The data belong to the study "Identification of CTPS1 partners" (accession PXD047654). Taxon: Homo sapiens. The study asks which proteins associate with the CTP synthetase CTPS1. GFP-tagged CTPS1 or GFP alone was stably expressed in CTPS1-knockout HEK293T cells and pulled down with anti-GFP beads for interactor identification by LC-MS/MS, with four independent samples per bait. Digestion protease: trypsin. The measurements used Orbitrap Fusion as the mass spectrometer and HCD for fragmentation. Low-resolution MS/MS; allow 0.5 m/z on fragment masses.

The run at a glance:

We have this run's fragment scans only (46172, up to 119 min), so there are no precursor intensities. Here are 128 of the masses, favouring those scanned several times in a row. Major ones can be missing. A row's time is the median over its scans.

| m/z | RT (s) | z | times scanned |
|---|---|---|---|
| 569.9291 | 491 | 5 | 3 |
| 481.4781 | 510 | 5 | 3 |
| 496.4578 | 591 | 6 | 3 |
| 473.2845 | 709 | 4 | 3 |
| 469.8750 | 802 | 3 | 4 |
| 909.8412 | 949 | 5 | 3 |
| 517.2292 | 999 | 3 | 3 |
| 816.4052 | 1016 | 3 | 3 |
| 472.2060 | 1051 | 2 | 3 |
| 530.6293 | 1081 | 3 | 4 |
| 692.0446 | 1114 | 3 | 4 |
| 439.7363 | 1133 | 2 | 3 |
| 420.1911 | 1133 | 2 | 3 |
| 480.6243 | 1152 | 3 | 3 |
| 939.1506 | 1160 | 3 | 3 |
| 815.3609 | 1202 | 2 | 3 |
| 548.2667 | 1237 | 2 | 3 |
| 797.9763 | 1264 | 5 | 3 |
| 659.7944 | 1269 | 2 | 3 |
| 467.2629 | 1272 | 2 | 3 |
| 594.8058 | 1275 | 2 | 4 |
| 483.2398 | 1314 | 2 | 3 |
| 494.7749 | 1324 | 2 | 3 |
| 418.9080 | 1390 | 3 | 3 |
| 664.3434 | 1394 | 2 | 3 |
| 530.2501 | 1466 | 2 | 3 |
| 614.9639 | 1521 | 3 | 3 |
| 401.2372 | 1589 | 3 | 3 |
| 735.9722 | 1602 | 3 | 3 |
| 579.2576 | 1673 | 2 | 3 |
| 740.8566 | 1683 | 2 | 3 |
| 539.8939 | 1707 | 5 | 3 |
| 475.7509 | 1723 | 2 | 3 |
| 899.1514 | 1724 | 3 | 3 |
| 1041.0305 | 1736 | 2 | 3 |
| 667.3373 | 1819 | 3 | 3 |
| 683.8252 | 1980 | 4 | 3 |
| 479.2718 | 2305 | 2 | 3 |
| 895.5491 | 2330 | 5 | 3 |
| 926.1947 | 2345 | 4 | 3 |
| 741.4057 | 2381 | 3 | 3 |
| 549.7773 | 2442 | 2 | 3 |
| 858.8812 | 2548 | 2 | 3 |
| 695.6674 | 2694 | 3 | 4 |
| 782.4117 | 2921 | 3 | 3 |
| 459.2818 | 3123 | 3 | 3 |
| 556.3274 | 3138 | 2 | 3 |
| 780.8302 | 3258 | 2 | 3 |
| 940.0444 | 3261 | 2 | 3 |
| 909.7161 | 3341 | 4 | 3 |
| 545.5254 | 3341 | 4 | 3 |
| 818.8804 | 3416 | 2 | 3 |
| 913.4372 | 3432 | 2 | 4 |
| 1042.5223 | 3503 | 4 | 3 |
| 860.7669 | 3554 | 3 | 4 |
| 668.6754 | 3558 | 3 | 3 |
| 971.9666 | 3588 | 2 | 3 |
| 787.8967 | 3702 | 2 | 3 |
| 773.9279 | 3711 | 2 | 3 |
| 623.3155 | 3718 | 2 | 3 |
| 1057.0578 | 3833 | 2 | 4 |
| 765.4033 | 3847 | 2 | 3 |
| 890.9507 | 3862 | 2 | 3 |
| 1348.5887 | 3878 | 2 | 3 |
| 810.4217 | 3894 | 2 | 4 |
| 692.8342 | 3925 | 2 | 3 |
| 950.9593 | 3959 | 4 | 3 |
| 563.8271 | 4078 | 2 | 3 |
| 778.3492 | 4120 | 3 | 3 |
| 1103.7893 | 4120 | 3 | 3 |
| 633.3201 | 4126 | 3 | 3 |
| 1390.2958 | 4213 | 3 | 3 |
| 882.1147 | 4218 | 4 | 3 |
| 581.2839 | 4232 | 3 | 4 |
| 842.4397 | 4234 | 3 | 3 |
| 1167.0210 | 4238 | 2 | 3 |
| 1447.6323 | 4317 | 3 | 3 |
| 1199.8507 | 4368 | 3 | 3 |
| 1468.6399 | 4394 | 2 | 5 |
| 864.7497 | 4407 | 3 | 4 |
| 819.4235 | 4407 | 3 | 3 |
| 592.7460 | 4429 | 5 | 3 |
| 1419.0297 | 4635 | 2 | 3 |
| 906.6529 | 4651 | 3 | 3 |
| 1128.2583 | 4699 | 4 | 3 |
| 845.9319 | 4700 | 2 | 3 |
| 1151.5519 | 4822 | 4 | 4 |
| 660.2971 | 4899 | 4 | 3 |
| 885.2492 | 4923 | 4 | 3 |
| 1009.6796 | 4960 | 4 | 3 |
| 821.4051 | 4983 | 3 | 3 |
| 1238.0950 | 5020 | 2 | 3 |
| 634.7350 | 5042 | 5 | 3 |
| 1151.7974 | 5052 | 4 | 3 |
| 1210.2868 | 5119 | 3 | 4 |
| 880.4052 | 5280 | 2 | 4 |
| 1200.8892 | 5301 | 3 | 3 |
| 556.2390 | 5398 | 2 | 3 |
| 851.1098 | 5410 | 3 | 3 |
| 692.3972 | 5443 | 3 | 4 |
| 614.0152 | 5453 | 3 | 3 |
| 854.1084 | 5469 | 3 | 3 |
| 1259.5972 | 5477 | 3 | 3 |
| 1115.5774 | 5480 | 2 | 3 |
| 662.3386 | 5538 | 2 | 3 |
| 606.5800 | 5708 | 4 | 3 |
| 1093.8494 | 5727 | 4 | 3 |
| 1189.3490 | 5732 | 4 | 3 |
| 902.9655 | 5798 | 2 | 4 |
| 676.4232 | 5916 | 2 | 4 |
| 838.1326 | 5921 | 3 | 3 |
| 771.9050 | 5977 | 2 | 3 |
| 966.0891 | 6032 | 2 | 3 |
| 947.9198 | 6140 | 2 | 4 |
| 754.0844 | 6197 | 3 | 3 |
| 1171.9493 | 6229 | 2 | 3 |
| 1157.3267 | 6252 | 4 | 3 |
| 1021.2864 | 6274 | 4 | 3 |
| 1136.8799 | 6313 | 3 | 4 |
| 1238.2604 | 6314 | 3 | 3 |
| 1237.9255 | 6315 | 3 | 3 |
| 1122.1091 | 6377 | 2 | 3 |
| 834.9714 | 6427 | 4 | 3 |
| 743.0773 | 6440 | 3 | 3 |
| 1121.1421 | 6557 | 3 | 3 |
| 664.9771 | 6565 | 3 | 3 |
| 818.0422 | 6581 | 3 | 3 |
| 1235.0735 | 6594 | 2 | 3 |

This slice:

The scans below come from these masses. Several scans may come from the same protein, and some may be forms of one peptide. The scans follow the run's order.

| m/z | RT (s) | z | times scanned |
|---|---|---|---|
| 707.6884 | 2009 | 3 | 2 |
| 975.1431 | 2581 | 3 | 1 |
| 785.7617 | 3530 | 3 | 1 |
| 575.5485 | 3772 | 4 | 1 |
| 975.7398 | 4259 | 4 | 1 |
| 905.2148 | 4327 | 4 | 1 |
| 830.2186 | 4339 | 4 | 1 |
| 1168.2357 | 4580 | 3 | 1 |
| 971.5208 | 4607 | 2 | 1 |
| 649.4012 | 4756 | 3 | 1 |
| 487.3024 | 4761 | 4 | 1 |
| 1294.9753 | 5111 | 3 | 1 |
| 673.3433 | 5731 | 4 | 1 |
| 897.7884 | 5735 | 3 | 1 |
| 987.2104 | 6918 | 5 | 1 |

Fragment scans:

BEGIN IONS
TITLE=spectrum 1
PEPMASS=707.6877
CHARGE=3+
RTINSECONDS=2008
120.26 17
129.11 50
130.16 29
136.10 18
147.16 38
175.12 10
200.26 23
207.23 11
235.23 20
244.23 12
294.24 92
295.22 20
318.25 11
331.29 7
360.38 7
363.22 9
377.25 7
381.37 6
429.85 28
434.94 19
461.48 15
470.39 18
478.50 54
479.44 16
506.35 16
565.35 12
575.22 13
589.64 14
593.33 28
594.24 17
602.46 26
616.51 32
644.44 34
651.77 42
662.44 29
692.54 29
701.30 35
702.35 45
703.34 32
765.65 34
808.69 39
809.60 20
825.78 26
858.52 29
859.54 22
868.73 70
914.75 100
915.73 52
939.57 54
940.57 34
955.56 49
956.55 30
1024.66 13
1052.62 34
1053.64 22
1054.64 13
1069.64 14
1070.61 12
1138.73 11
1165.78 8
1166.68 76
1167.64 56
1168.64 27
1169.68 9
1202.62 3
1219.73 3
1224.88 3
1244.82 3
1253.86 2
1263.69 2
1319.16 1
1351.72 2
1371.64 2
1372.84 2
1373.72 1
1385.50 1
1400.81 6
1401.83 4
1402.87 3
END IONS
Fragment ions: y1 +K 147.16; y2 +F 294.24; y4 +PD 506.35; y5 +S 593.33; y7 +HQ 858.52; y7++ 429.85; y8 +P 955.56; y8++ 478.50; y9 +N 1069.64; y11 +AL 1253.86; b7++ 434.94; b8 +A 939.57; b8++ 470.39; b9 +L 1052.62; b10 +N 1166.68; b11 +P 1263.69; b12 +H 1400.81; b12++ 701.30; b14++ +QS 808.69; b16++ +PD 914.75; y1-H2O 129.11; y10-NH3 1165.78; imm(Y) 136.10; b8 iso1 940.57; y8 iso1 956.55; b9 iso1 1053.64; y9 iso1 1070.61; b10 iso1 1167.64; b12 iso1 1401.83
Match: FYRVSQSALNPHQSPDFK (very strong)

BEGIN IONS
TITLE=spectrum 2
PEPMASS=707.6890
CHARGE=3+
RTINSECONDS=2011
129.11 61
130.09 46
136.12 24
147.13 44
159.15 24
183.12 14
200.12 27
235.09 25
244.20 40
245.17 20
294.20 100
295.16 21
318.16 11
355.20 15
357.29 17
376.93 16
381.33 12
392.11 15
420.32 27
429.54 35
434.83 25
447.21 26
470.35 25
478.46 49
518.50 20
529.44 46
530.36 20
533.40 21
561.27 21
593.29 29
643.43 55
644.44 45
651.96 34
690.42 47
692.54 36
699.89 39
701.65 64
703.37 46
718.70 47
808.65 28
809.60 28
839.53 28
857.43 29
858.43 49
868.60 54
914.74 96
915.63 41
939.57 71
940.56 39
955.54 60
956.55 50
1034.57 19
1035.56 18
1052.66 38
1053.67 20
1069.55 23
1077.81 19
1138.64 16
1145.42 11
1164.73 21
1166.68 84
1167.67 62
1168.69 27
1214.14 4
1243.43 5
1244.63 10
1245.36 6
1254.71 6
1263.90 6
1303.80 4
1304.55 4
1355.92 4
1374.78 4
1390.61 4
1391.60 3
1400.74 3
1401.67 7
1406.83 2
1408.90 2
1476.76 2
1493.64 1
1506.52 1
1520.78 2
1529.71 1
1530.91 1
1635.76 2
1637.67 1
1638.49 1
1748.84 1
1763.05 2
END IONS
The same precursor as scan 1 and at about the same time. The peaks in common include scan 1's b16++, y1, y2, y5, y7, y8, y8++ and y9.
Fragment ions: y1 +K 147.13; y2 +F 294.20; y5 +SPD 593.29; y7 +HQ 858.43; y8 +P 955.54; y8++ 478.46; y9 +N 1069.55; y9+++ 357.29; b7 868.60; b7++ 434.83; b8 +A 939.57; b8++ 470.35; b9 +L 1052.66; b10 +N 1166.68; b11 +P 1263.90; b12 +H 1400.74; b14++ +QS 808.65; b16++ +PD 914.74; y1-H2O 129.11; y6-H2O 703.37; b9-H2O 1034.57; imm(Y) 136.12; b8 iso1 940.56; b9 iso1 1053.67; b10 iso1 1167.67
Match: FYRVSQSALNPHQSPDFK (very strong)

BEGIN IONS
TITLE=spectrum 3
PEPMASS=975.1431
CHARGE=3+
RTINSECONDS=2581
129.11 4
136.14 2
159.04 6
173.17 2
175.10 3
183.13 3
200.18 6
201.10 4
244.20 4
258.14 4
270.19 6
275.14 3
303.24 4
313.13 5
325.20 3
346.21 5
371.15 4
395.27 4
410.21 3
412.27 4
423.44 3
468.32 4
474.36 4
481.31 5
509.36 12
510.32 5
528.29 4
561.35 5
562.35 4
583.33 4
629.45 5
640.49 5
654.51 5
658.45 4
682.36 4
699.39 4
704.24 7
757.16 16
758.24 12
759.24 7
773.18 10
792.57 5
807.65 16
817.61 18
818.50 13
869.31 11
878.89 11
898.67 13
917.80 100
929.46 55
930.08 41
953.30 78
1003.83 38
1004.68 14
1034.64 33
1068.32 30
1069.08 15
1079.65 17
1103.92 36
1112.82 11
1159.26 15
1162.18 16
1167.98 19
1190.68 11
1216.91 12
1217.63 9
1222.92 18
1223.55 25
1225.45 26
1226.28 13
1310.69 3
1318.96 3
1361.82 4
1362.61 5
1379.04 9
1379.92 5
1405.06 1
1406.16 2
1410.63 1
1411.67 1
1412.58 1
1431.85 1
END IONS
Fragment ions: y5 528.29; y6 +T 629.45; y13++ 757.16; y14++ +T 807.65; y17++ +PGH 953.30; y18++ +T 1003.83; y19++ +E 1068.32; y20++ +A 1103.92; y21++ +Q 1167.98; y22++ +D 1225.45; y24++ +SW 1361.82; b4 474.36; b13 1410.63; y1-H2O 129.11; y2-H2O 200.18; y11-H2O 1310.69; b2-H2O 183.13; b3-H2O 270.19; a2 173.17; imm(W) 159.04; b13 iso1 1411.67
Match: LSSWDQAETPGHTPSLRWDETPGRAK at M+1 (very strong)

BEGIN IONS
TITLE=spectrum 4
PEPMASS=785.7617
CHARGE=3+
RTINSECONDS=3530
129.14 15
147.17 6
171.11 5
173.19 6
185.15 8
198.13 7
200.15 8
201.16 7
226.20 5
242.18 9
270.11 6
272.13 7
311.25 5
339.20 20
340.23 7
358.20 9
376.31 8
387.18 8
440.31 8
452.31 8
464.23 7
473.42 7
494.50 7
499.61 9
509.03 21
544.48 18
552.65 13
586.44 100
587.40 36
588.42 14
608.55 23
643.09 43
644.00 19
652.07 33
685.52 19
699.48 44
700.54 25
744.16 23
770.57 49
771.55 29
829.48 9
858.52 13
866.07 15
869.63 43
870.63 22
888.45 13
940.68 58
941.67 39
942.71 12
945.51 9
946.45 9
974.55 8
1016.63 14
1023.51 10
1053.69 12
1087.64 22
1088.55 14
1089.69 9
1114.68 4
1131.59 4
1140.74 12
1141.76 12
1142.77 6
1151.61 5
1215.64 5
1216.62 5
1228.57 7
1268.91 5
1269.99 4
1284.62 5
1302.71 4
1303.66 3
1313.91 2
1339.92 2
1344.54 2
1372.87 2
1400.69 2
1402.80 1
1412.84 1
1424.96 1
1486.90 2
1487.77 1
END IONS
Fragment ions: y1 +K 147.17; y3 +QT 376.31; y5 +PL 586.44; y6 +L 699.48; y7 +A 770.57; y8 +V 869.63; y9 +A 940.68; y10 +L 1053.69; y11 +S 1140.74; y12 +Q 1268.91; y13 +A 1339.92; b2 +IQ 242.18; b7 858.52; b8 +S 945.51; b8++ 473.42; b9 +A 1016.63; b9++ 509.03; b10 +A 1087.64; b10++ 544.48; b11 +Q 1215.64; b11++ 608.55; b12 +S 1302.71; b12++ 652.07; b14 +LA 1486.90; b14++ 744.16; y1-H2O 129.14; y3-H2O 358.20; b12-H2O 1284.62; b12-H2O++ 643.09; y5 iso1 587.40; y6 iso1 700.54; y7 iso1 771.55; y8 iso1 870.63; y9 iso1 941.67; b10 iso1 1088.55; y12 iso1 1269.99; b12 iso1 1303.66; b14 iso1 1487.77
Match: IQRM[Oxidation]PSESAAQSLAVALPLQTK (very strong)

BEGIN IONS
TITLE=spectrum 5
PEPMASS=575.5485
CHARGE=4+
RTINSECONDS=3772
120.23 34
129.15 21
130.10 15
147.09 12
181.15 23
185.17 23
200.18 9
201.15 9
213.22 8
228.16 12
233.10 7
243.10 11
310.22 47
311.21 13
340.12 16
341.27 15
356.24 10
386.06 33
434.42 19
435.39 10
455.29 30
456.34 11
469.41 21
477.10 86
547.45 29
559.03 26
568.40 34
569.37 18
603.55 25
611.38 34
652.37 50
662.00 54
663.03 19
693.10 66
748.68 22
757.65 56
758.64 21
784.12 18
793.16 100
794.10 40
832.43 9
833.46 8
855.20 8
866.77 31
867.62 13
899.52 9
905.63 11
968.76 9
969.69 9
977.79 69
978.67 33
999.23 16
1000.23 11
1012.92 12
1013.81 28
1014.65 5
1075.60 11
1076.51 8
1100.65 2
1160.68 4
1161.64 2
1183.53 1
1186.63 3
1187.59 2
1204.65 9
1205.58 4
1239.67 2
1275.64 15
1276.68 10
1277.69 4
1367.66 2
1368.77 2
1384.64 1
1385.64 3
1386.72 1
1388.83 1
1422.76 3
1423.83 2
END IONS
Fragment ions: y1 +K 147.09; y2 +Y 310.22; y11 1384.64; y11++ 693.10; y12++ +E 757.65; y13++ +A 793.16; y14++ +F 866.77; b2 +LV 213.22; b4 +QN 455.29; b5 +L 568.40; y1-H2O 129.15; y13-H2O++ 784.12; a2 185.17; imm(F) 120.23; b4 iso1 456.34
Match: LVQNLFAEGNDLFREKDYK (very strong)

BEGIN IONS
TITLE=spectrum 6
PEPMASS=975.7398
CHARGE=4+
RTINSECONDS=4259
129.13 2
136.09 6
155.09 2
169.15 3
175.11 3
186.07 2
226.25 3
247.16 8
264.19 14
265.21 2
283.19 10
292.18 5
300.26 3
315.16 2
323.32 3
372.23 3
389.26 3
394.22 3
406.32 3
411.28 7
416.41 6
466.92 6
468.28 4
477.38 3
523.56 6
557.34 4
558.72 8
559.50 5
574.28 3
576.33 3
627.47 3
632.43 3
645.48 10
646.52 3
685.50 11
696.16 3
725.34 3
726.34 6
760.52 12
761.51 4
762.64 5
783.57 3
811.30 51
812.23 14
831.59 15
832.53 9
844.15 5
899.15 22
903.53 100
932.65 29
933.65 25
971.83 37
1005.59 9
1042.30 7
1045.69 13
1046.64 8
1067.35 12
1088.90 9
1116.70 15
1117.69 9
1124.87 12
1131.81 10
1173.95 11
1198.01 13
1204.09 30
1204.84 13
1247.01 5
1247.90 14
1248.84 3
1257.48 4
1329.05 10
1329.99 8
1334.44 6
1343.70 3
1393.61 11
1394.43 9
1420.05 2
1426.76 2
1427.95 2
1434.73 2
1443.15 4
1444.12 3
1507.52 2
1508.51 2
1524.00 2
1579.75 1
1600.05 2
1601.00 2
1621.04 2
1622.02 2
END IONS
Fragment ions: y1 +R 175.11; y5 645.48; y5++ 323.32; y6 +D 760.52; y7 +A 831.59; y8 +T 932.65; y8++ 466.92; y9 +L 1045.69; y9++ 523.56; y10 +A 1116.70; y13++ +PGV 685.50; y15 +PG 1524.00; y15++ 762.64; y16 +P 1621.04; y16++ 811.30; y21++ 1088.90; y23++ +VA 1173.95; y25++ +YF 1329.05; y26++ +E 1393.61; y28+++ +EV 1005.59; y30+++ +GQ 1067.35; y34+++ 1204.09; b2 +QY 292.18; b3 +P 389.26; b5 +AN 574.28; y5-H2O 627.47; b3-NH3 372.23; b5-NH3 557.34; b20-H2O++ 1131.81; a2 264.19; y34-H2O+++ or y34-NH3+++ 1198.01; imm(Y) 136.09; y5 iso1 646.52; y6 iso1 761.51; y7 iso1 832.53; y9 iso1 1046.64; y10 iso1 1117.69; y16 iso1 1622.02
Match: QYPANQGQEVEYFVAGTHPYPPGPGVALTADTKIQR (very strong)

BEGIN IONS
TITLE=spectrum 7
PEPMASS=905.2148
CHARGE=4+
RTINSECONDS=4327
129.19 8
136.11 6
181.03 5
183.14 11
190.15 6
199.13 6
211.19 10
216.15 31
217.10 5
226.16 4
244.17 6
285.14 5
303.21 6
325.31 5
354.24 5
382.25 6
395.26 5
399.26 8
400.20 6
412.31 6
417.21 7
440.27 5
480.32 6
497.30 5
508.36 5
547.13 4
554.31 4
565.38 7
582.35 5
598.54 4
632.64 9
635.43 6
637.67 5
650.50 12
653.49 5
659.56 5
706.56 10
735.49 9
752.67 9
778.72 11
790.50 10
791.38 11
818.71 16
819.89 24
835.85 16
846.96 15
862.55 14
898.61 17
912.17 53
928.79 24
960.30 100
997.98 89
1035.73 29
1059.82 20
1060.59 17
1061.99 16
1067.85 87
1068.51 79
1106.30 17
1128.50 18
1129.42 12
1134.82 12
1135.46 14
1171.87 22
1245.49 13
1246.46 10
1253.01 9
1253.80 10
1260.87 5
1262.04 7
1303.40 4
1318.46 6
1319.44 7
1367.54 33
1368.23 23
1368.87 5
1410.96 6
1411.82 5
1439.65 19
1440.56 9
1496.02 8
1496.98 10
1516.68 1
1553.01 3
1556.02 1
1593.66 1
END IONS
Fragment ions: y9++ 547.13; y10++ +A 582.35; y12++ +AA 653.49; y14 +SY 1556.02; y14++ 778.72; y17++ +GQD 928.79; y19++ +FD 1059.82; y20+++ +H 752.67; y21++ +S 1171.87; y22++ +F 1245.49; y24++ +PF 1367.54; y24+++ 912.17; y25++ +S 1410.96; y26++ +G 1439.65; y26+++ 960.30; y27++ +L 1496.02; y27+++ 997.98; y29+++ +PI 1067.85; y31+++ +SN 1134.82; b2 +SQ 216.15; b3 +S 303.21; b4 +N 417.21; b11 1128.50; y1-H2O 129.19; b2-NH3 199.13; b3-H2O 285.14; b4-H2O or b8++ 399.26; imm(Y) 136.11; b11 iso1 1129.42
Match: SQSNPILGSPFFSHFDGQDSYAAAVRRPQVPIK at M+1 (strong)

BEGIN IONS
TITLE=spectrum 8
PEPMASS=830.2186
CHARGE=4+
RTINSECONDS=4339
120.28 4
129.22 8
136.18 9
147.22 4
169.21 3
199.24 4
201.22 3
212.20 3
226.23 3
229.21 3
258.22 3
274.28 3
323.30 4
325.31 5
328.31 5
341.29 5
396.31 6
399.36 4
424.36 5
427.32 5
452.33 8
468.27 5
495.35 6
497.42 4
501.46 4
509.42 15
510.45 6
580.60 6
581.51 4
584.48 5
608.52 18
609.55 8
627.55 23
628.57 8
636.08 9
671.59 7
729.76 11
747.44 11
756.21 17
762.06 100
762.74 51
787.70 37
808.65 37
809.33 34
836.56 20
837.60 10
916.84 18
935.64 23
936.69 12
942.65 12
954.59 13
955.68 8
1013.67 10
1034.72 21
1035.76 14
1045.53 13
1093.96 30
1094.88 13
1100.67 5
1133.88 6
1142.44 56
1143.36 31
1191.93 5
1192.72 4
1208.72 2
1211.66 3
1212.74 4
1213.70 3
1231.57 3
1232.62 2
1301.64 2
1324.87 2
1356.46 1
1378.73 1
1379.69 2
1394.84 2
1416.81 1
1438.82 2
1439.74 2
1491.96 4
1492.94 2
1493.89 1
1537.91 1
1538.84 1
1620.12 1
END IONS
Fragment ions: y1 +K 147.22; y5 627.55; y8 +TTL 942.65; y9 +A 1013.67; y14 1491.96; y15 +K 1620.12; y17++ +PD 916.84; y19++ +QE 1045.53; y20++ +P 1093.96; y20+++ 729.76; y21++ +P 1142.44; y21+++ 762.06; y22++ +V 1191.93; b4 424.36; b5 +A 495.35; b6 +L 608.52; b8 +PM 836.56; b9 +V 935.64; b10 +V 1034.72; y1-H2O 129.22; y3-H2O 399.36; y11-H2O 1208.72; a2 169.21; a4 396.31; a8 808.65; b6 iso1 609.55; y5 iso1 628.57; b8 iso1 837.60; b9 iso1 936.69; b10 iso1 1035.76; y14 iso1 1492.94
Match: VPVQALPMVVPPQEPDKPPANVATTLPIRNK at M+1 (very strong)

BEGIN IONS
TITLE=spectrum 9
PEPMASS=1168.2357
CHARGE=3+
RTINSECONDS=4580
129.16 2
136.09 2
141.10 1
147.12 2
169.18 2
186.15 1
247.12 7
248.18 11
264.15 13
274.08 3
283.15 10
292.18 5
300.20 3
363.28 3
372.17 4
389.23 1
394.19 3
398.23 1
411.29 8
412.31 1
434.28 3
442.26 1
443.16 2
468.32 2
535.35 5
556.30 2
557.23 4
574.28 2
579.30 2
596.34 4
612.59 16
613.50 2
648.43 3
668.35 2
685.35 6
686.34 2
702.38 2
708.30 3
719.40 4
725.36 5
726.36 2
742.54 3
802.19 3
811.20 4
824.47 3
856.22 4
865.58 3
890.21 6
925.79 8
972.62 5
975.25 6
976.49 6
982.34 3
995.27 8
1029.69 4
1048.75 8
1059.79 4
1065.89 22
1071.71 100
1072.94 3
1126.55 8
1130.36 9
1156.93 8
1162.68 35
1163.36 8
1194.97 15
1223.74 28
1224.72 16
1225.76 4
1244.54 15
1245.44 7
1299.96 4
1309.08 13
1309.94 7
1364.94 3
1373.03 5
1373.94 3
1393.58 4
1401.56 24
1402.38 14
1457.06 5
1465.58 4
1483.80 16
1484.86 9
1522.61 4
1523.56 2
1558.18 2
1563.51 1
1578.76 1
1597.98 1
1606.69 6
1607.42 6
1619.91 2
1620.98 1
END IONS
Relative to scan 6, this peptide measures about 397.24 Da lighter. The peaks in common include scan 6's b2, b3 and b5. Moved by the same mass: that scan's y5 to 248.18 (y2 here), y6 to 363.28 (y3 here), y7 to 434.28 (y4 here), y8 to 535.35 (y5 here), y9 to 648.43 (y6 here).
Fragment ions: y1 +K 147.12; y2 +T 248.18; y3 +D 363.28; y4 +A 434.28; y5 +T 535.35; y6 +L 648.43; y7 +A 719.40; y10 +PGV 972.62; y11 +G 1029.69; y12 +P 1126.55; y13 +P 1223.74; y13++ 612.59; y15 +PY 1483.80; y15++ 742.54; y18++ +GTH 890.21; y20++ +VA 975.25; y21++ +F 1048.75; y22++ +Y 1130.36; y23++ +E 1194.97; y25++ +EV 1309.08; y27++ +GQ 1401.56; b2 +QY 292.18; b3 +P 389.23; b5 +AN 574.28; b11 1244.54; y1-H2O 129.16; b2-H2O 274.08; b3-NH3 372.17; b5-H2O 556.30; b5-NH3 557.23; b6-NH3 685.35; a2 264.15; parent-H2O+++ 1162.68; imm(Y) 136.09; b6-NH3 iso1 686.34; y13 iso1 1224.72; b11 iso1 1245.44
Match: QYPANQGQEVEYFVAGTHPYPPGPGVALTADTK (very strong)

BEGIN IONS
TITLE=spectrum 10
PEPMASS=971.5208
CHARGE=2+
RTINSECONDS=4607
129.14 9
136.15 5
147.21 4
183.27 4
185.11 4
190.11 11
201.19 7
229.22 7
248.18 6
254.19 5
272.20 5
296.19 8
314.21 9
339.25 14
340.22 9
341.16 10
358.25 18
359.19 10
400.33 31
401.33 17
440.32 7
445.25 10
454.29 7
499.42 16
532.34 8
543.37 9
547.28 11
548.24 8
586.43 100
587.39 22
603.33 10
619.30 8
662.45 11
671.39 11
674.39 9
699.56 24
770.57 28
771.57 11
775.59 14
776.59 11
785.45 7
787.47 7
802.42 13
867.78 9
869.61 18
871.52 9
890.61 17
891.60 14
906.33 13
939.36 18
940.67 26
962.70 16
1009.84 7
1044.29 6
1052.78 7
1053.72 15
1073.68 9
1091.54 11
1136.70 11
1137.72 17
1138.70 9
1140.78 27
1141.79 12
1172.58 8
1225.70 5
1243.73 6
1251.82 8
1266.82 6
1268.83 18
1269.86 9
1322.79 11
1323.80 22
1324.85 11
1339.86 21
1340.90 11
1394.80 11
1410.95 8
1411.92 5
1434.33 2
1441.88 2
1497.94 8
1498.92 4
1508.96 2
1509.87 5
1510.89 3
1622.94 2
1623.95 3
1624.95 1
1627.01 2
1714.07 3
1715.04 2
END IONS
Compared with scan 4, the neutral mass is about 413.24 Da lighter. Recurring here: scan 4's y6, y7, y8, y9, y10, y11, y12 and y13. Shifted by that mass: that scan's b7 to 445.25 (b4 here), b8 to 532.34 (b5 here), b9 to 603.33 (b6 here), b10 to 674.39 (b7 here), b11 to 802.42 (b8 here).
Fragment ions: y1 +K 147.21; y2 +T 248.18; y5 +PLQ 586.43; y6 +L 699.56; y7 +A 770.57; y8 +V 869.61; y9 +A 940.67; y10 +L 1053.72; y11 +S 1140.78; y12 +Q 1268.83; y13 +A 1339.86; y14 +A 1410.95; y15 +S 1497.94; y16 +E 1627.01; y17 +S 1714.07; y18++ +P 906.33; b2 +MP 229.22; b4 +SE 445.25; b5 +S 532.34; b6 +A 603.33; b7 +A 674.39; b8 +Q 802.42; b11 +SLA 1073.68; b12 +V 1172.58; b13 +A 1243.73; y1-H2O 129.14; y3-H2O 358.25; y12-NH3 1251.82; y13-NH3 1322.79; b8-NH3 785.45; b9-H2O 871.52; b13-H2O 1225.70; a2 201.19; parent-H2O++ 962.70; y5 iso1 587.39; y7 iso1 771.57; y11 iso1 1141.79; y12 iso1 1269.86; y13 iso1 1340.90; y14 iso1 1411.92; y15 iso1 1498.92; y17 iso1 1715.04
Match: MPSESAAQSLAVALPLQTK (very strong)

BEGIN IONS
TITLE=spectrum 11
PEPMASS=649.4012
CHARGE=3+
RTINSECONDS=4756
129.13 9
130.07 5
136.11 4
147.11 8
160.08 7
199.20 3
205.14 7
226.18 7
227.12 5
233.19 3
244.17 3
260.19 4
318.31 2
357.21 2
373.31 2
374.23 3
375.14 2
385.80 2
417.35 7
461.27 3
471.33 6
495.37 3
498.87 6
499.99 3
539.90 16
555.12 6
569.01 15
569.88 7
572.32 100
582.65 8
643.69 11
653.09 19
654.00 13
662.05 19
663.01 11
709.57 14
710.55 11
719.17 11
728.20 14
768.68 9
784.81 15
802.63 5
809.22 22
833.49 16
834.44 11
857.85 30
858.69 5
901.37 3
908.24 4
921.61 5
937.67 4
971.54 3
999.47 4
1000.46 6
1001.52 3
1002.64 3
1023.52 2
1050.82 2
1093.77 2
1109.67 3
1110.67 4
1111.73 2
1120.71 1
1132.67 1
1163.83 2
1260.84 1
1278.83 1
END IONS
Fragment ions: y1 +K 147.11; y2 +L 260.19; y3 +I 373.31; y8 937.67; y9 +L 1050.82; y10 +L 1163.83; y10++ 582.65; y11 +D 1278.83; y14++ +PIK 809.22; y14+++ 539.90; y15++ +P 857.85; y15+++ 572.32; y16++ +T 908.24; b2 +MT 233.19; y1-H2O 129.13; a2 205.14; parent-H2O+++ 643.69
Match: MTPPIKDLLPRLTPILK (very strong)

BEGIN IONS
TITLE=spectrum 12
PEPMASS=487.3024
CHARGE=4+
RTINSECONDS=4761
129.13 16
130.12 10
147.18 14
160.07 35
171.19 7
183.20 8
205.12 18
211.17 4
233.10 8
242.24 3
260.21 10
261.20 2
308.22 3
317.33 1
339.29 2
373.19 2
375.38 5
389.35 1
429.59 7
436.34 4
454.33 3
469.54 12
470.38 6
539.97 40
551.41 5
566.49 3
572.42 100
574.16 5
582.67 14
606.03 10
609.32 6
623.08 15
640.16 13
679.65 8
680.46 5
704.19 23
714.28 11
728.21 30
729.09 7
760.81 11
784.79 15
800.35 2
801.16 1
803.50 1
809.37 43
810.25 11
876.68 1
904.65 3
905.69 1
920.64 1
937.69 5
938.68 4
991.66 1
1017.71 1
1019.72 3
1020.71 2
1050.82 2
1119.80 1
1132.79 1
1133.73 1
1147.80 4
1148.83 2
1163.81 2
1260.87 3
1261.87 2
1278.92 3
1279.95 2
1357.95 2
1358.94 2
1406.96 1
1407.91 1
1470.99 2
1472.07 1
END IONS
Same neutral mass as scan 11, in a different charge state and at about the same time. Shared peaks include that scan's y8, y9, y10, y10++, y11, y14++, y14+++ and y15+++.
Fragment ions: y1 +K 147.18; y2 +L 260.21; y8 937.69; y8++ 469.54; y9 +L 1050.82; y10 +L 1163.81; y10++ 582.67; y11 +D 1278.92; y11++ 640.16; y12 +K 1406.96; y12++ 704.19; y13++ +I 760.81; y14++ +P 809.37; y14+++ 539.97; y15+++ +P 572.42; y16+++ +T 606.03; b2 +MT 233.10; y1-H2O 129.13; y2-H2O 242.24; y11-H2O 1260.87; b11-H2O++ 623.08; b12-H2O 1357.95; a2 205.12; y8 iso1 938.68; y11-H2O iso1 1261.87; y11 iso1 1279.95; b12-H2O iso1 1358.94; y12 iso1 1407.91
Match: MTPPIKDLLPRLTPILK (very strong)

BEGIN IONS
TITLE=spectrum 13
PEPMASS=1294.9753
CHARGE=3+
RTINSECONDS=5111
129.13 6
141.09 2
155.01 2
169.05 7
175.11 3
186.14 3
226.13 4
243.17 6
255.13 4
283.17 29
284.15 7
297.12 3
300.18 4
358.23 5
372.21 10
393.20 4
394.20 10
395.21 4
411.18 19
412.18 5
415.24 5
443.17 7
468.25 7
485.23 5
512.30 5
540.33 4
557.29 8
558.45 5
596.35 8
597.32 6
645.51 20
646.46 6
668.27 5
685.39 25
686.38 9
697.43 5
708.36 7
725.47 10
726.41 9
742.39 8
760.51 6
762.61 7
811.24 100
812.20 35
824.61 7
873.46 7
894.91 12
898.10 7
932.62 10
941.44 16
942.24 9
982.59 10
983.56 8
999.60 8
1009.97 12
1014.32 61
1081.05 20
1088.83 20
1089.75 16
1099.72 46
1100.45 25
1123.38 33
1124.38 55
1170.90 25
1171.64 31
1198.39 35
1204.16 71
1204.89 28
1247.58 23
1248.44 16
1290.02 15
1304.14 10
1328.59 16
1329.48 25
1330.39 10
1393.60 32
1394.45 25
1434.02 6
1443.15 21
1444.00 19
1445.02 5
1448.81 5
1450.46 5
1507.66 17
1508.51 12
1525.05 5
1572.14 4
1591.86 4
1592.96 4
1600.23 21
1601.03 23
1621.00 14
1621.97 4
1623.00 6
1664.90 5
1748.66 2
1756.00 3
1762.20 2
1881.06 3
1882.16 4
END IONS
Against scan 6, the neutral mass is about 17.03 Da lighter. Shared peaks include scan 6's y6, y8, y15++, y16, y16++, y21++, y25++ and y26++. Shifted by that mass: scan 6's b3 to 372.21, b5 to 557.29.
Fragment ions: y1 +R 175.11; y5 645.51; y6 +D 760.51; y8 +TA 932.62; y15++ 762.61; y16 +P 1621.00; y16++ 811.24; y18 +PY 1881.06; y18++ 941.44; y19++ +H 1009.97; y21++ +GT 1088.83; y22++ +A 1124.38; y24++ +FV 1247.58; y25++ +Y 1328.59; y26++ +E 1393.60; y27++ +V 1443.15; y28++ +E 1507.66; y30++ +GQ 1600.23; b3 +[Gln->pyro-Glu]-QYP 372.21; b4 +A 443.17; b5 +N 557.29; b6 +Q 685.39; b5-NH3 540.33; b6-NH3 668.27; a4 415.24; b7 or y6-H2O 742.39; y33+++ or b21-H2O++ 1171.64; y5 iso1 646.46; b6 iso1 686.38; y16 iso1 1621.97
Match: [Gln->pyro-Glu]-QYPANQGQEVEYFVAGTHPYPPGPGVALTADTKIQR (very strong)

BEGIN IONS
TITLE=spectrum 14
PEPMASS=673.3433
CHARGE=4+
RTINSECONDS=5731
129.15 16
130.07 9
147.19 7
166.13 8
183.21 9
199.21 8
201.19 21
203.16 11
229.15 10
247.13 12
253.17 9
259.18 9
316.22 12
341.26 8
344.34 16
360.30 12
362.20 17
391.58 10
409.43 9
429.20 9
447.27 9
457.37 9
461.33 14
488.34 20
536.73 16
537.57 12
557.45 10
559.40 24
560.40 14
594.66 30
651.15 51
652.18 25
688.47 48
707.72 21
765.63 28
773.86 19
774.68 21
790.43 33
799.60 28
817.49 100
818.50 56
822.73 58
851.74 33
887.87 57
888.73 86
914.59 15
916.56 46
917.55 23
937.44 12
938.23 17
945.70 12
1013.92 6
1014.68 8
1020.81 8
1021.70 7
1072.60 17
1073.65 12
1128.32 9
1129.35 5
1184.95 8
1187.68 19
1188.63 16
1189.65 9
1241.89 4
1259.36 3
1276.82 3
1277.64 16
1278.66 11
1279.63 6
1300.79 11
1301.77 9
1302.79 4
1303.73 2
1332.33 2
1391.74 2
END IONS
Fragment ions: y1 +K 147.19; y3 +GR 360.30; y4 +T 461.33; y7 +QPL 799.60; y8 +D 914.59; y10 +SA 1072.60; y11 +D 1187.68; y11++ 594.66; y12 +L 1300.79; y12++ 651.15; y13++ +I 707.72; y15++ +DD 822.73; y16++ +M 887.87; b3 +RLA 341.26; b4 +F 488.34; b5 +A 559.40; b6 +E 688.47; b7 +E 817.49; b7++ 409.43; b8 +V 916.56; b11 +MDD 1277.64; y5-NH3 557.45; b2-NH3 253.17; a1 or y1-H2O 129.15; y17++ or b17-H2O++ 937.44; b7 iso1 818.50; b8 iso1 917.55; y10 iso1 1073.65; y11 iso1 1188.63; b11 iso1 1278.66; y12 iso1 1301.77
Match: RLAFAEEVMDDILDSADQPLTGRK (very strong)

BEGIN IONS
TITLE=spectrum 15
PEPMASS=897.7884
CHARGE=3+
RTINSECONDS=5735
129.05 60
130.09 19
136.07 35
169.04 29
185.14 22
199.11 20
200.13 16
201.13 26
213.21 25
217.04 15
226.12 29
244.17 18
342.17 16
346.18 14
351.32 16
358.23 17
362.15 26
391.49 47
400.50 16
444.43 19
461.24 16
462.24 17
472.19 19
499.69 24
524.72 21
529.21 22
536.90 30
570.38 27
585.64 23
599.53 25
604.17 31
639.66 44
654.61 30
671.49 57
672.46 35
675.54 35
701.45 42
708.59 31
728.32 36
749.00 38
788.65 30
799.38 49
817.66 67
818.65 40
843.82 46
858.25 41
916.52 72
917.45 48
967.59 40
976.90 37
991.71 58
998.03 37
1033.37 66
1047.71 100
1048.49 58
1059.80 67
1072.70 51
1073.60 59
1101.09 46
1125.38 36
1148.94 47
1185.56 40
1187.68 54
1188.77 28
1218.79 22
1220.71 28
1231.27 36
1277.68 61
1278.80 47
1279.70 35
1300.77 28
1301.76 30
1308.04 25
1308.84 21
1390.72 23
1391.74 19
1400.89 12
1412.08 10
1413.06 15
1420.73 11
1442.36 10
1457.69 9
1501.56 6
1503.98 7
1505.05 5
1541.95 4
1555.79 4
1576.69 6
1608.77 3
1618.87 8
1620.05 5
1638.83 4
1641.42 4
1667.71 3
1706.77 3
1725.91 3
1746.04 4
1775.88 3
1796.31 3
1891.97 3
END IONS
Fragment ions: y4 461.24; y6 +PL 671.49; y10 1072.70; y10++ 536.90; y11 +D 1187.68; y12 +L 1300.77; y13+++ +I 472.19; b8 916.52; b9 +M 1047.71; b11 +DD 1277.68; b11++ 639.66; b12 +I 1390.72; b13 +L 1503.98; b14 +D 1618.87; b17 +SAD 1891.97; y4-NH3 444.43; a1 or y1-H2O 129.05; y7++ or b7-H2O++ 400.50; b8 iso1 917.45; y11 iso1 1188.77; b11 iso1 1278.80; b12 iso1 1391.74; b13 iso1 1505.05; b14 iso1 1620.05
Match: RLAFAEEVMDDILDSADQPLTGRK at M+1 (very strong)

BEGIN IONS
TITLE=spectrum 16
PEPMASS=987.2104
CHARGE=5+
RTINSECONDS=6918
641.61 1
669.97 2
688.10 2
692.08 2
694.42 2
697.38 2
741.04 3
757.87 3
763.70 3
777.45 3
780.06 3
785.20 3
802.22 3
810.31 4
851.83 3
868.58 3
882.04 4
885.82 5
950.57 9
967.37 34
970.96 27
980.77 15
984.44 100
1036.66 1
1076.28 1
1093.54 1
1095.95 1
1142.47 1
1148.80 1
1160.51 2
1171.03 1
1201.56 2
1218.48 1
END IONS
Fragment ions: none
Match: none found

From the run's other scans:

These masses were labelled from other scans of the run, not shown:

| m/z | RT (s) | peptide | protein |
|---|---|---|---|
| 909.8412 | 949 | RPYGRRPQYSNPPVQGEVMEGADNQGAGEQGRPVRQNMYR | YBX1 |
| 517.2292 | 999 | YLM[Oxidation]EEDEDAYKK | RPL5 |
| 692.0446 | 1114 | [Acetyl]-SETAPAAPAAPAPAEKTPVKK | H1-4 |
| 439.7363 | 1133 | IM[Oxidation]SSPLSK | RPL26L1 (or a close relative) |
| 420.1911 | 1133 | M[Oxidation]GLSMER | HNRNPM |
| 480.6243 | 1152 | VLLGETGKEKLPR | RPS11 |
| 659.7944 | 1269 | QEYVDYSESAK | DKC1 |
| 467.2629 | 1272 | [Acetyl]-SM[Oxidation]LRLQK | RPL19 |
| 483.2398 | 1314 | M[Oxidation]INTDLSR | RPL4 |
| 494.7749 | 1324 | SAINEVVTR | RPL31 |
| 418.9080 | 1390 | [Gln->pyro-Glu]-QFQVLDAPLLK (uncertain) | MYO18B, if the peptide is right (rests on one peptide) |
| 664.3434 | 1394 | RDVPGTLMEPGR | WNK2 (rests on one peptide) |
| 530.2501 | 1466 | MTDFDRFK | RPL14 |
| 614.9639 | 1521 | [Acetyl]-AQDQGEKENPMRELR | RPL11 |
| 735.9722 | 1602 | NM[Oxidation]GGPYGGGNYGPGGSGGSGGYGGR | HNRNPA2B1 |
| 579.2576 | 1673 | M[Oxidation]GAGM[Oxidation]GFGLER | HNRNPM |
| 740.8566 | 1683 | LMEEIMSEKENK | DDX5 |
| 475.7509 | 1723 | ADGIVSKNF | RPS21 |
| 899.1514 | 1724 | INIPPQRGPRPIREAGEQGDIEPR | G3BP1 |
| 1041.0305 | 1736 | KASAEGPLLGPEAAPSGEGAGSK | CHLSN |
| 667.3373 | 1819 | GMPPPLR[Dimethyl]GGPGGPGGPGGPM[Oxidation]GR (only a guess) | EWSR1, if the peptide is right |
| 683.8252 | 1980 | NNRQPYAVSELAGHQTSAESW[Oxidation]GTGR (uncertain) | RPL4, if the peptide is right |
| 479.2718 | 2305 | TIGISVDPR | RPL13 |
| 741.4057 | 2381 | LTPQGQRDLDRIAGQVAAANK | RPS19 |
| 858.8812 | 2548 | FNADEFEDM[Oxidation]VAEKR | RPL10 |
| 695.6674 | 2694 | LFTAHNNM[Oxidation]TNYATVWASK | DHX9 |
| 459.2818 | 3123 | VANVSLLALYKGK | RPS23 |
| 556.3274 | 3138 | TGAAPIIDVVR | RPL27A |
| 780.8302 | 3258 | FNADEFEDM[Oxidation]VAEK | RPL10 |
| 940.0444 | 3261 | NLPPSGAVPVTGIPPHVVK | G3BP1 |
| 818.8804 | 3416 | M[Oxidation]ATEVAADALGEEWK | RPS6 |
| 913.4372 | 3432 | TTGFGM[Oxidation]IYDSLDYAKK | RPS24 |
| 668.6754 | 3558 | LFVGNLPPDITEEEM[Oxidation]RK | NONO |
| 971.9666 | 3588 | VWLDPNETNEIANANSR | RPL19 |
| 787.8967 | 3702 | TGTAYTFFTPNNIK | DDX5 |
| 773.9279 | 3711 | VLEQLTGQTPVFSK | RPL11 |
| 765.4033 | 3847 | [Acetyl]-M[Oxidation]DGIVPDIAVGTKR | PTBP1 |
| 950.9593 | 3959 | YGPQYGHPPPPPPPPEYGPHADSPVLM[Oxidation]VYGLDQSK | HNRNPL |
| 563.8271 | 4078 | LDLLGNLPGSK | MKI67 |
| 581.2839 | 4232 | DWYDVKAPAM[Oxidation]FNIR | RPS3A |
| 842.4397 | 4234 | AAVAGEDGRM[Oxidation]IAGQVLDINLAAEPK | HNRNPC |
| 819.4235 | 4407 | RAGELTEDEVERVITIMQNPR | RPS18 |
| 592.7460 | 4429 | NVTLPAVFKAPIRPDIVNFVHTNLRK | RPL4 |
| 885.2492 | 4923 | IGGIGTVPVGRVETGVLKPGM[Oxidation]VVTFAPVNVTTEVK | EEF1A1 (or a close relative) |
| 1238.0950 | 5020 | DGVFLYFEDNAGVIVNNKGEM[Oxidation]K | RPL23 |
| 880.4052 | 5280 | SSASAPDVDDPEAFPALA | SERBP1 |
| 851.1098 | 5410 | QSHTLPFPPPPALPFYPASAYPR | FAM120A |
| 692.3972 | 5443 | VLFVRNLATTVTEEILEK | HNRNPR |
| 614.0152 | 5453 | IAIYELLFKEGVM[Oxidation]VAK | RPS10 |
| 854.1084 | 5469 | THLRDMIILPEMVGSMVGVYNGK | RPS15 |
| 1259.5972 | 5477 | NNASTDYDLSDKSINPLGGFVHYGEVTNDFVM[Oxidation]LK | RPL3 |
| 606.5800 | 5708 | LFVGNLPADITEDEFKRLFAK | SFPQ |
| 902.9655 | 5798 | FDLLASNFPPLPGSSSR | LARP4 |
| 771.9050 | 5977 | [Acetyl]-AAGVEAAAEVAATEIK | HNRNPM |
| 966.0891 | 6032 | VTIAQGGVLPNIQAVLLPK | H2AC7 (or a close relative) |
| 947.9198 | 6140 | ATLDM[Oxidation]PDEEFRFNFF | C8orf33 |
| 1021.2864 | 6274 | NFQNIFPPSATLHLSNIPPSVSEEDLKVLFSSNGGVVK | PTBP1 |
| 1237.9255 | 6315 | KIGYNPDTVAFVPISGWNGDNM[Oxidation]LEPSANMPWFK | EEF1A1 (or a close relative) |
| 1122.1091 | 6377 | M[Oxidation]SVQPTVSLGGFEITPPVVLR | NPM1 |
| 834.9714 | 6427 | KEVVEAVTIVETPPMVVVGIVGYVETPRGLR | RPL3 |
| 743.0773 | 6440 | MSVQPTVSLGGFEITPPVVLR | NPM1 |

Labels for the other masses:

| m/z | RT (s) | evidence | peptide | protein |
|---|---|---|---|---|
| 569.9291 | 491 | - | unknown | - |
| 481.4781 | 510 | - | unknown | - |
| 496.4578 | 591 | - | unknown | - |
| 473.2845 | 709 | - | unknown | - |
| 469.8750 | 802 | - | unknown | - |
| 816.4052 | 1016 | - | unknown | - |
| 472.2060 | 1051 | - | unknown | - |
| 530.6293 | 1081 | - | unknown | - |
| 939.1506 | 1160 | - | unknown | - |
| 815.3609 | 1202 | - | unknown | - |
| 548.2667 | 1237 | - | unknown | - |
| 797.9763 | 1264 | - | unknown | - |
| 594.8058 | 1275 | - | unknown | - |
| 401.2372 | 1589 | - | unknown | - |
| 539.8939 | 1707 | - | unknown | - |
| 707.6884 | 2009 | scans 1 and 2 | FYRVSQSALNPHQSPDFK | MAP3K20 |
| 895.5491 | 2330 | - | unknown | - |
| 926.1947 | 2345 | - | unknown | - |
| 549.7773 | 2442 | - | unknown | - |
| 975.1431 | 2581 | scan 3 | LSSWDQAETPGHTPSLRWDETPGRAK at M+1 | SF3B1 |
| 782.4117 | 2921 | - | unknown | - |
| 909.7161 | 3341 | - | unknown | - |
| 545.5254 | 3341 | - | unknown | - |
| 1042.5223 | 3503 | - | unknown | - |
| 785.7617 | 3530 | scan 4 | IQRM[Oxidation]PSESAAQSLAVALPLQTK | PLRG1 |
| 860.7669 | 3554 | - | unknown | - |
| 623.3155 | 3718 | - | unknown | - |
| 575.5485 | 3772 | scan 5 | LVQNLFAEGNDLFREKDYK | ZC3H7B |
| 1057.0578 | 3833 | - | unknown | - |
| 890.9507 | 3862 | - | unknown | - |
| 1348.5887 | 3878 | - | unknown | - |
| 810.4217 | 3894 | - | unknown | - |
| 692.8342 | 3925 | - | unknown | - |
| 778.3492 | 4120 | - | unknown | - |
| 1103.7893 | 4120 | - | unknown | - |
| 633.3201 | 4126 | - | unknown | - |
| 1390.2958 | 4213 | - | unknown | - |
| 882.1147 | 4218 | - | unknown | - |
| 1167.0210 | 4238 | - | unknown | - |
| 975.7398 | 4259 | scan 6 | QYPANQGQEVEYFVAGTHPYPPGPGVALTADTKIQR | PLRG1 |
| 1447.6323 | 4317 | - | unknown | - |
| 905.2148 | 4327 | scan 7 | SQSNPILGSPFFSHFDGQDSYAAAVRRPQVPIK at M+1 | MAP3K20 |
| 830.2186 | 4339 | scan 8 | VPVQALPMVVPPQEPDKPPANVATTLPIRNK at M+1 | ANKRD17 |
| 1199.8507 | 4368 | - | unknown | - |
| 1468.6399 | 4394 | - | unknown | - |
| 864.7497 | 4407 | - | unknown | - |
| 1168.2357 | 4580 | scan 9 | QYPANQGQEVEYFVAGTHPYPPGPGVALTADTK | PLRG1 |
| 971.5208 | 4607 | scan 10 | MPSESAAQSLAVALPLQTK | PLRG1 |
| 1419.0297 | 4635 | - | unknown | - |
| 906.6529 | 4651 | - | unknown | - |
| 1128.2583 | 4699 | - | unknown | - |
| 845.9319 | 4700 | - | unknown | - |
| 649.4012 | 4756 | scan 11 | MTPPIKDLLPRLTPILK | SF3B1 |
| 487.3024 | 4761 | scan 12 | MTPPIKDLLPRLTPILK | SF3B1 |
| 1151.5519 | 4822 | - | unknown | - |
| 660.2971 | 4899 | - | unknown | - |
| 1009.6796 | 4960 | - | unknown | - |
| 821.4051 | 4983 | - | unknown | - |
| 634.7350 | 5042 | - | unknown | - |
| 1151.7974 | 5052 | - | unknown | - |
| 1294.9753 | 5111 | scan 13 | [Gln->pyro-Glu]-QYPANQGQEVEYFVAGTHPYPPGPGVALTADTKIQR | PLRG1 |
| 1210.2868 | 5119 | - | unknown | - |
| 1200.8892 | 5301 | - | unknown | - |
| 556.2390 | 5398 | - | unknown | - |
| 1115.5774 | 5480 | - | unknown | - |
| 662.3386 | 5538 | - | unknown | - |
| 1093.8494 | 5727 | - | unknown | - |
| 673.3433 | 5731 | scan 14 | RLAFAEEVMDDILDSADQPLTGRK | POLRMT |
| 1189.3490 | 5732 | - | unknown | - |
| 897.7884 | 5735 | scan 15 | RLAFAEEVMDDILDSADQPLTGRK at M+1 | POLRMT |
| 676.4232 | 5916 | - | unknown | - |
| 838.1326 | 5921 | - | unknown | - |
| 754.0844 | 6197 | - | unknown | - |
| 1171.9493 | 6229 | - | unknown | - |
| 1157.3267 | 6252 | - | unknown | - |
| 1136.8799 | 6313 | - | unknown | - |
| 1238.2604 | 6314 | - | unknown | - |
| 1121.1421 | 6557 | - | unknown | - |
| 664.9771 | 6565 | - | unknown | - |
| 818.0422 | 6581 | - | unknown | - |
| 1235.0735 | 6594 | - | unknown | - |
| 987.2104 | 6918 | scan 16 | unknown | - |

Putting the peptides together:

- Scans 1, 2 and 7: 2 peptides of Mitogen-activated protein kinase kinase kinase 20 (MAP3K20, Q9NYL2). These scans cover residues 591-623 and 714-731 of its 800 residues.
- Scans 3, 11 and 12: 2 peptides of Splicing factor 3B subunit 1 (SF3B1, O75533). These scans cover residues 215-240 and 1009-1025 of its 1304 residues.
- Scans 4, 6, 9, 10 and 13: 4 peptides of Pleiotropic regulator 1 (PLRG1, O43660). These scans cover residues 81-135 of its 514 residues.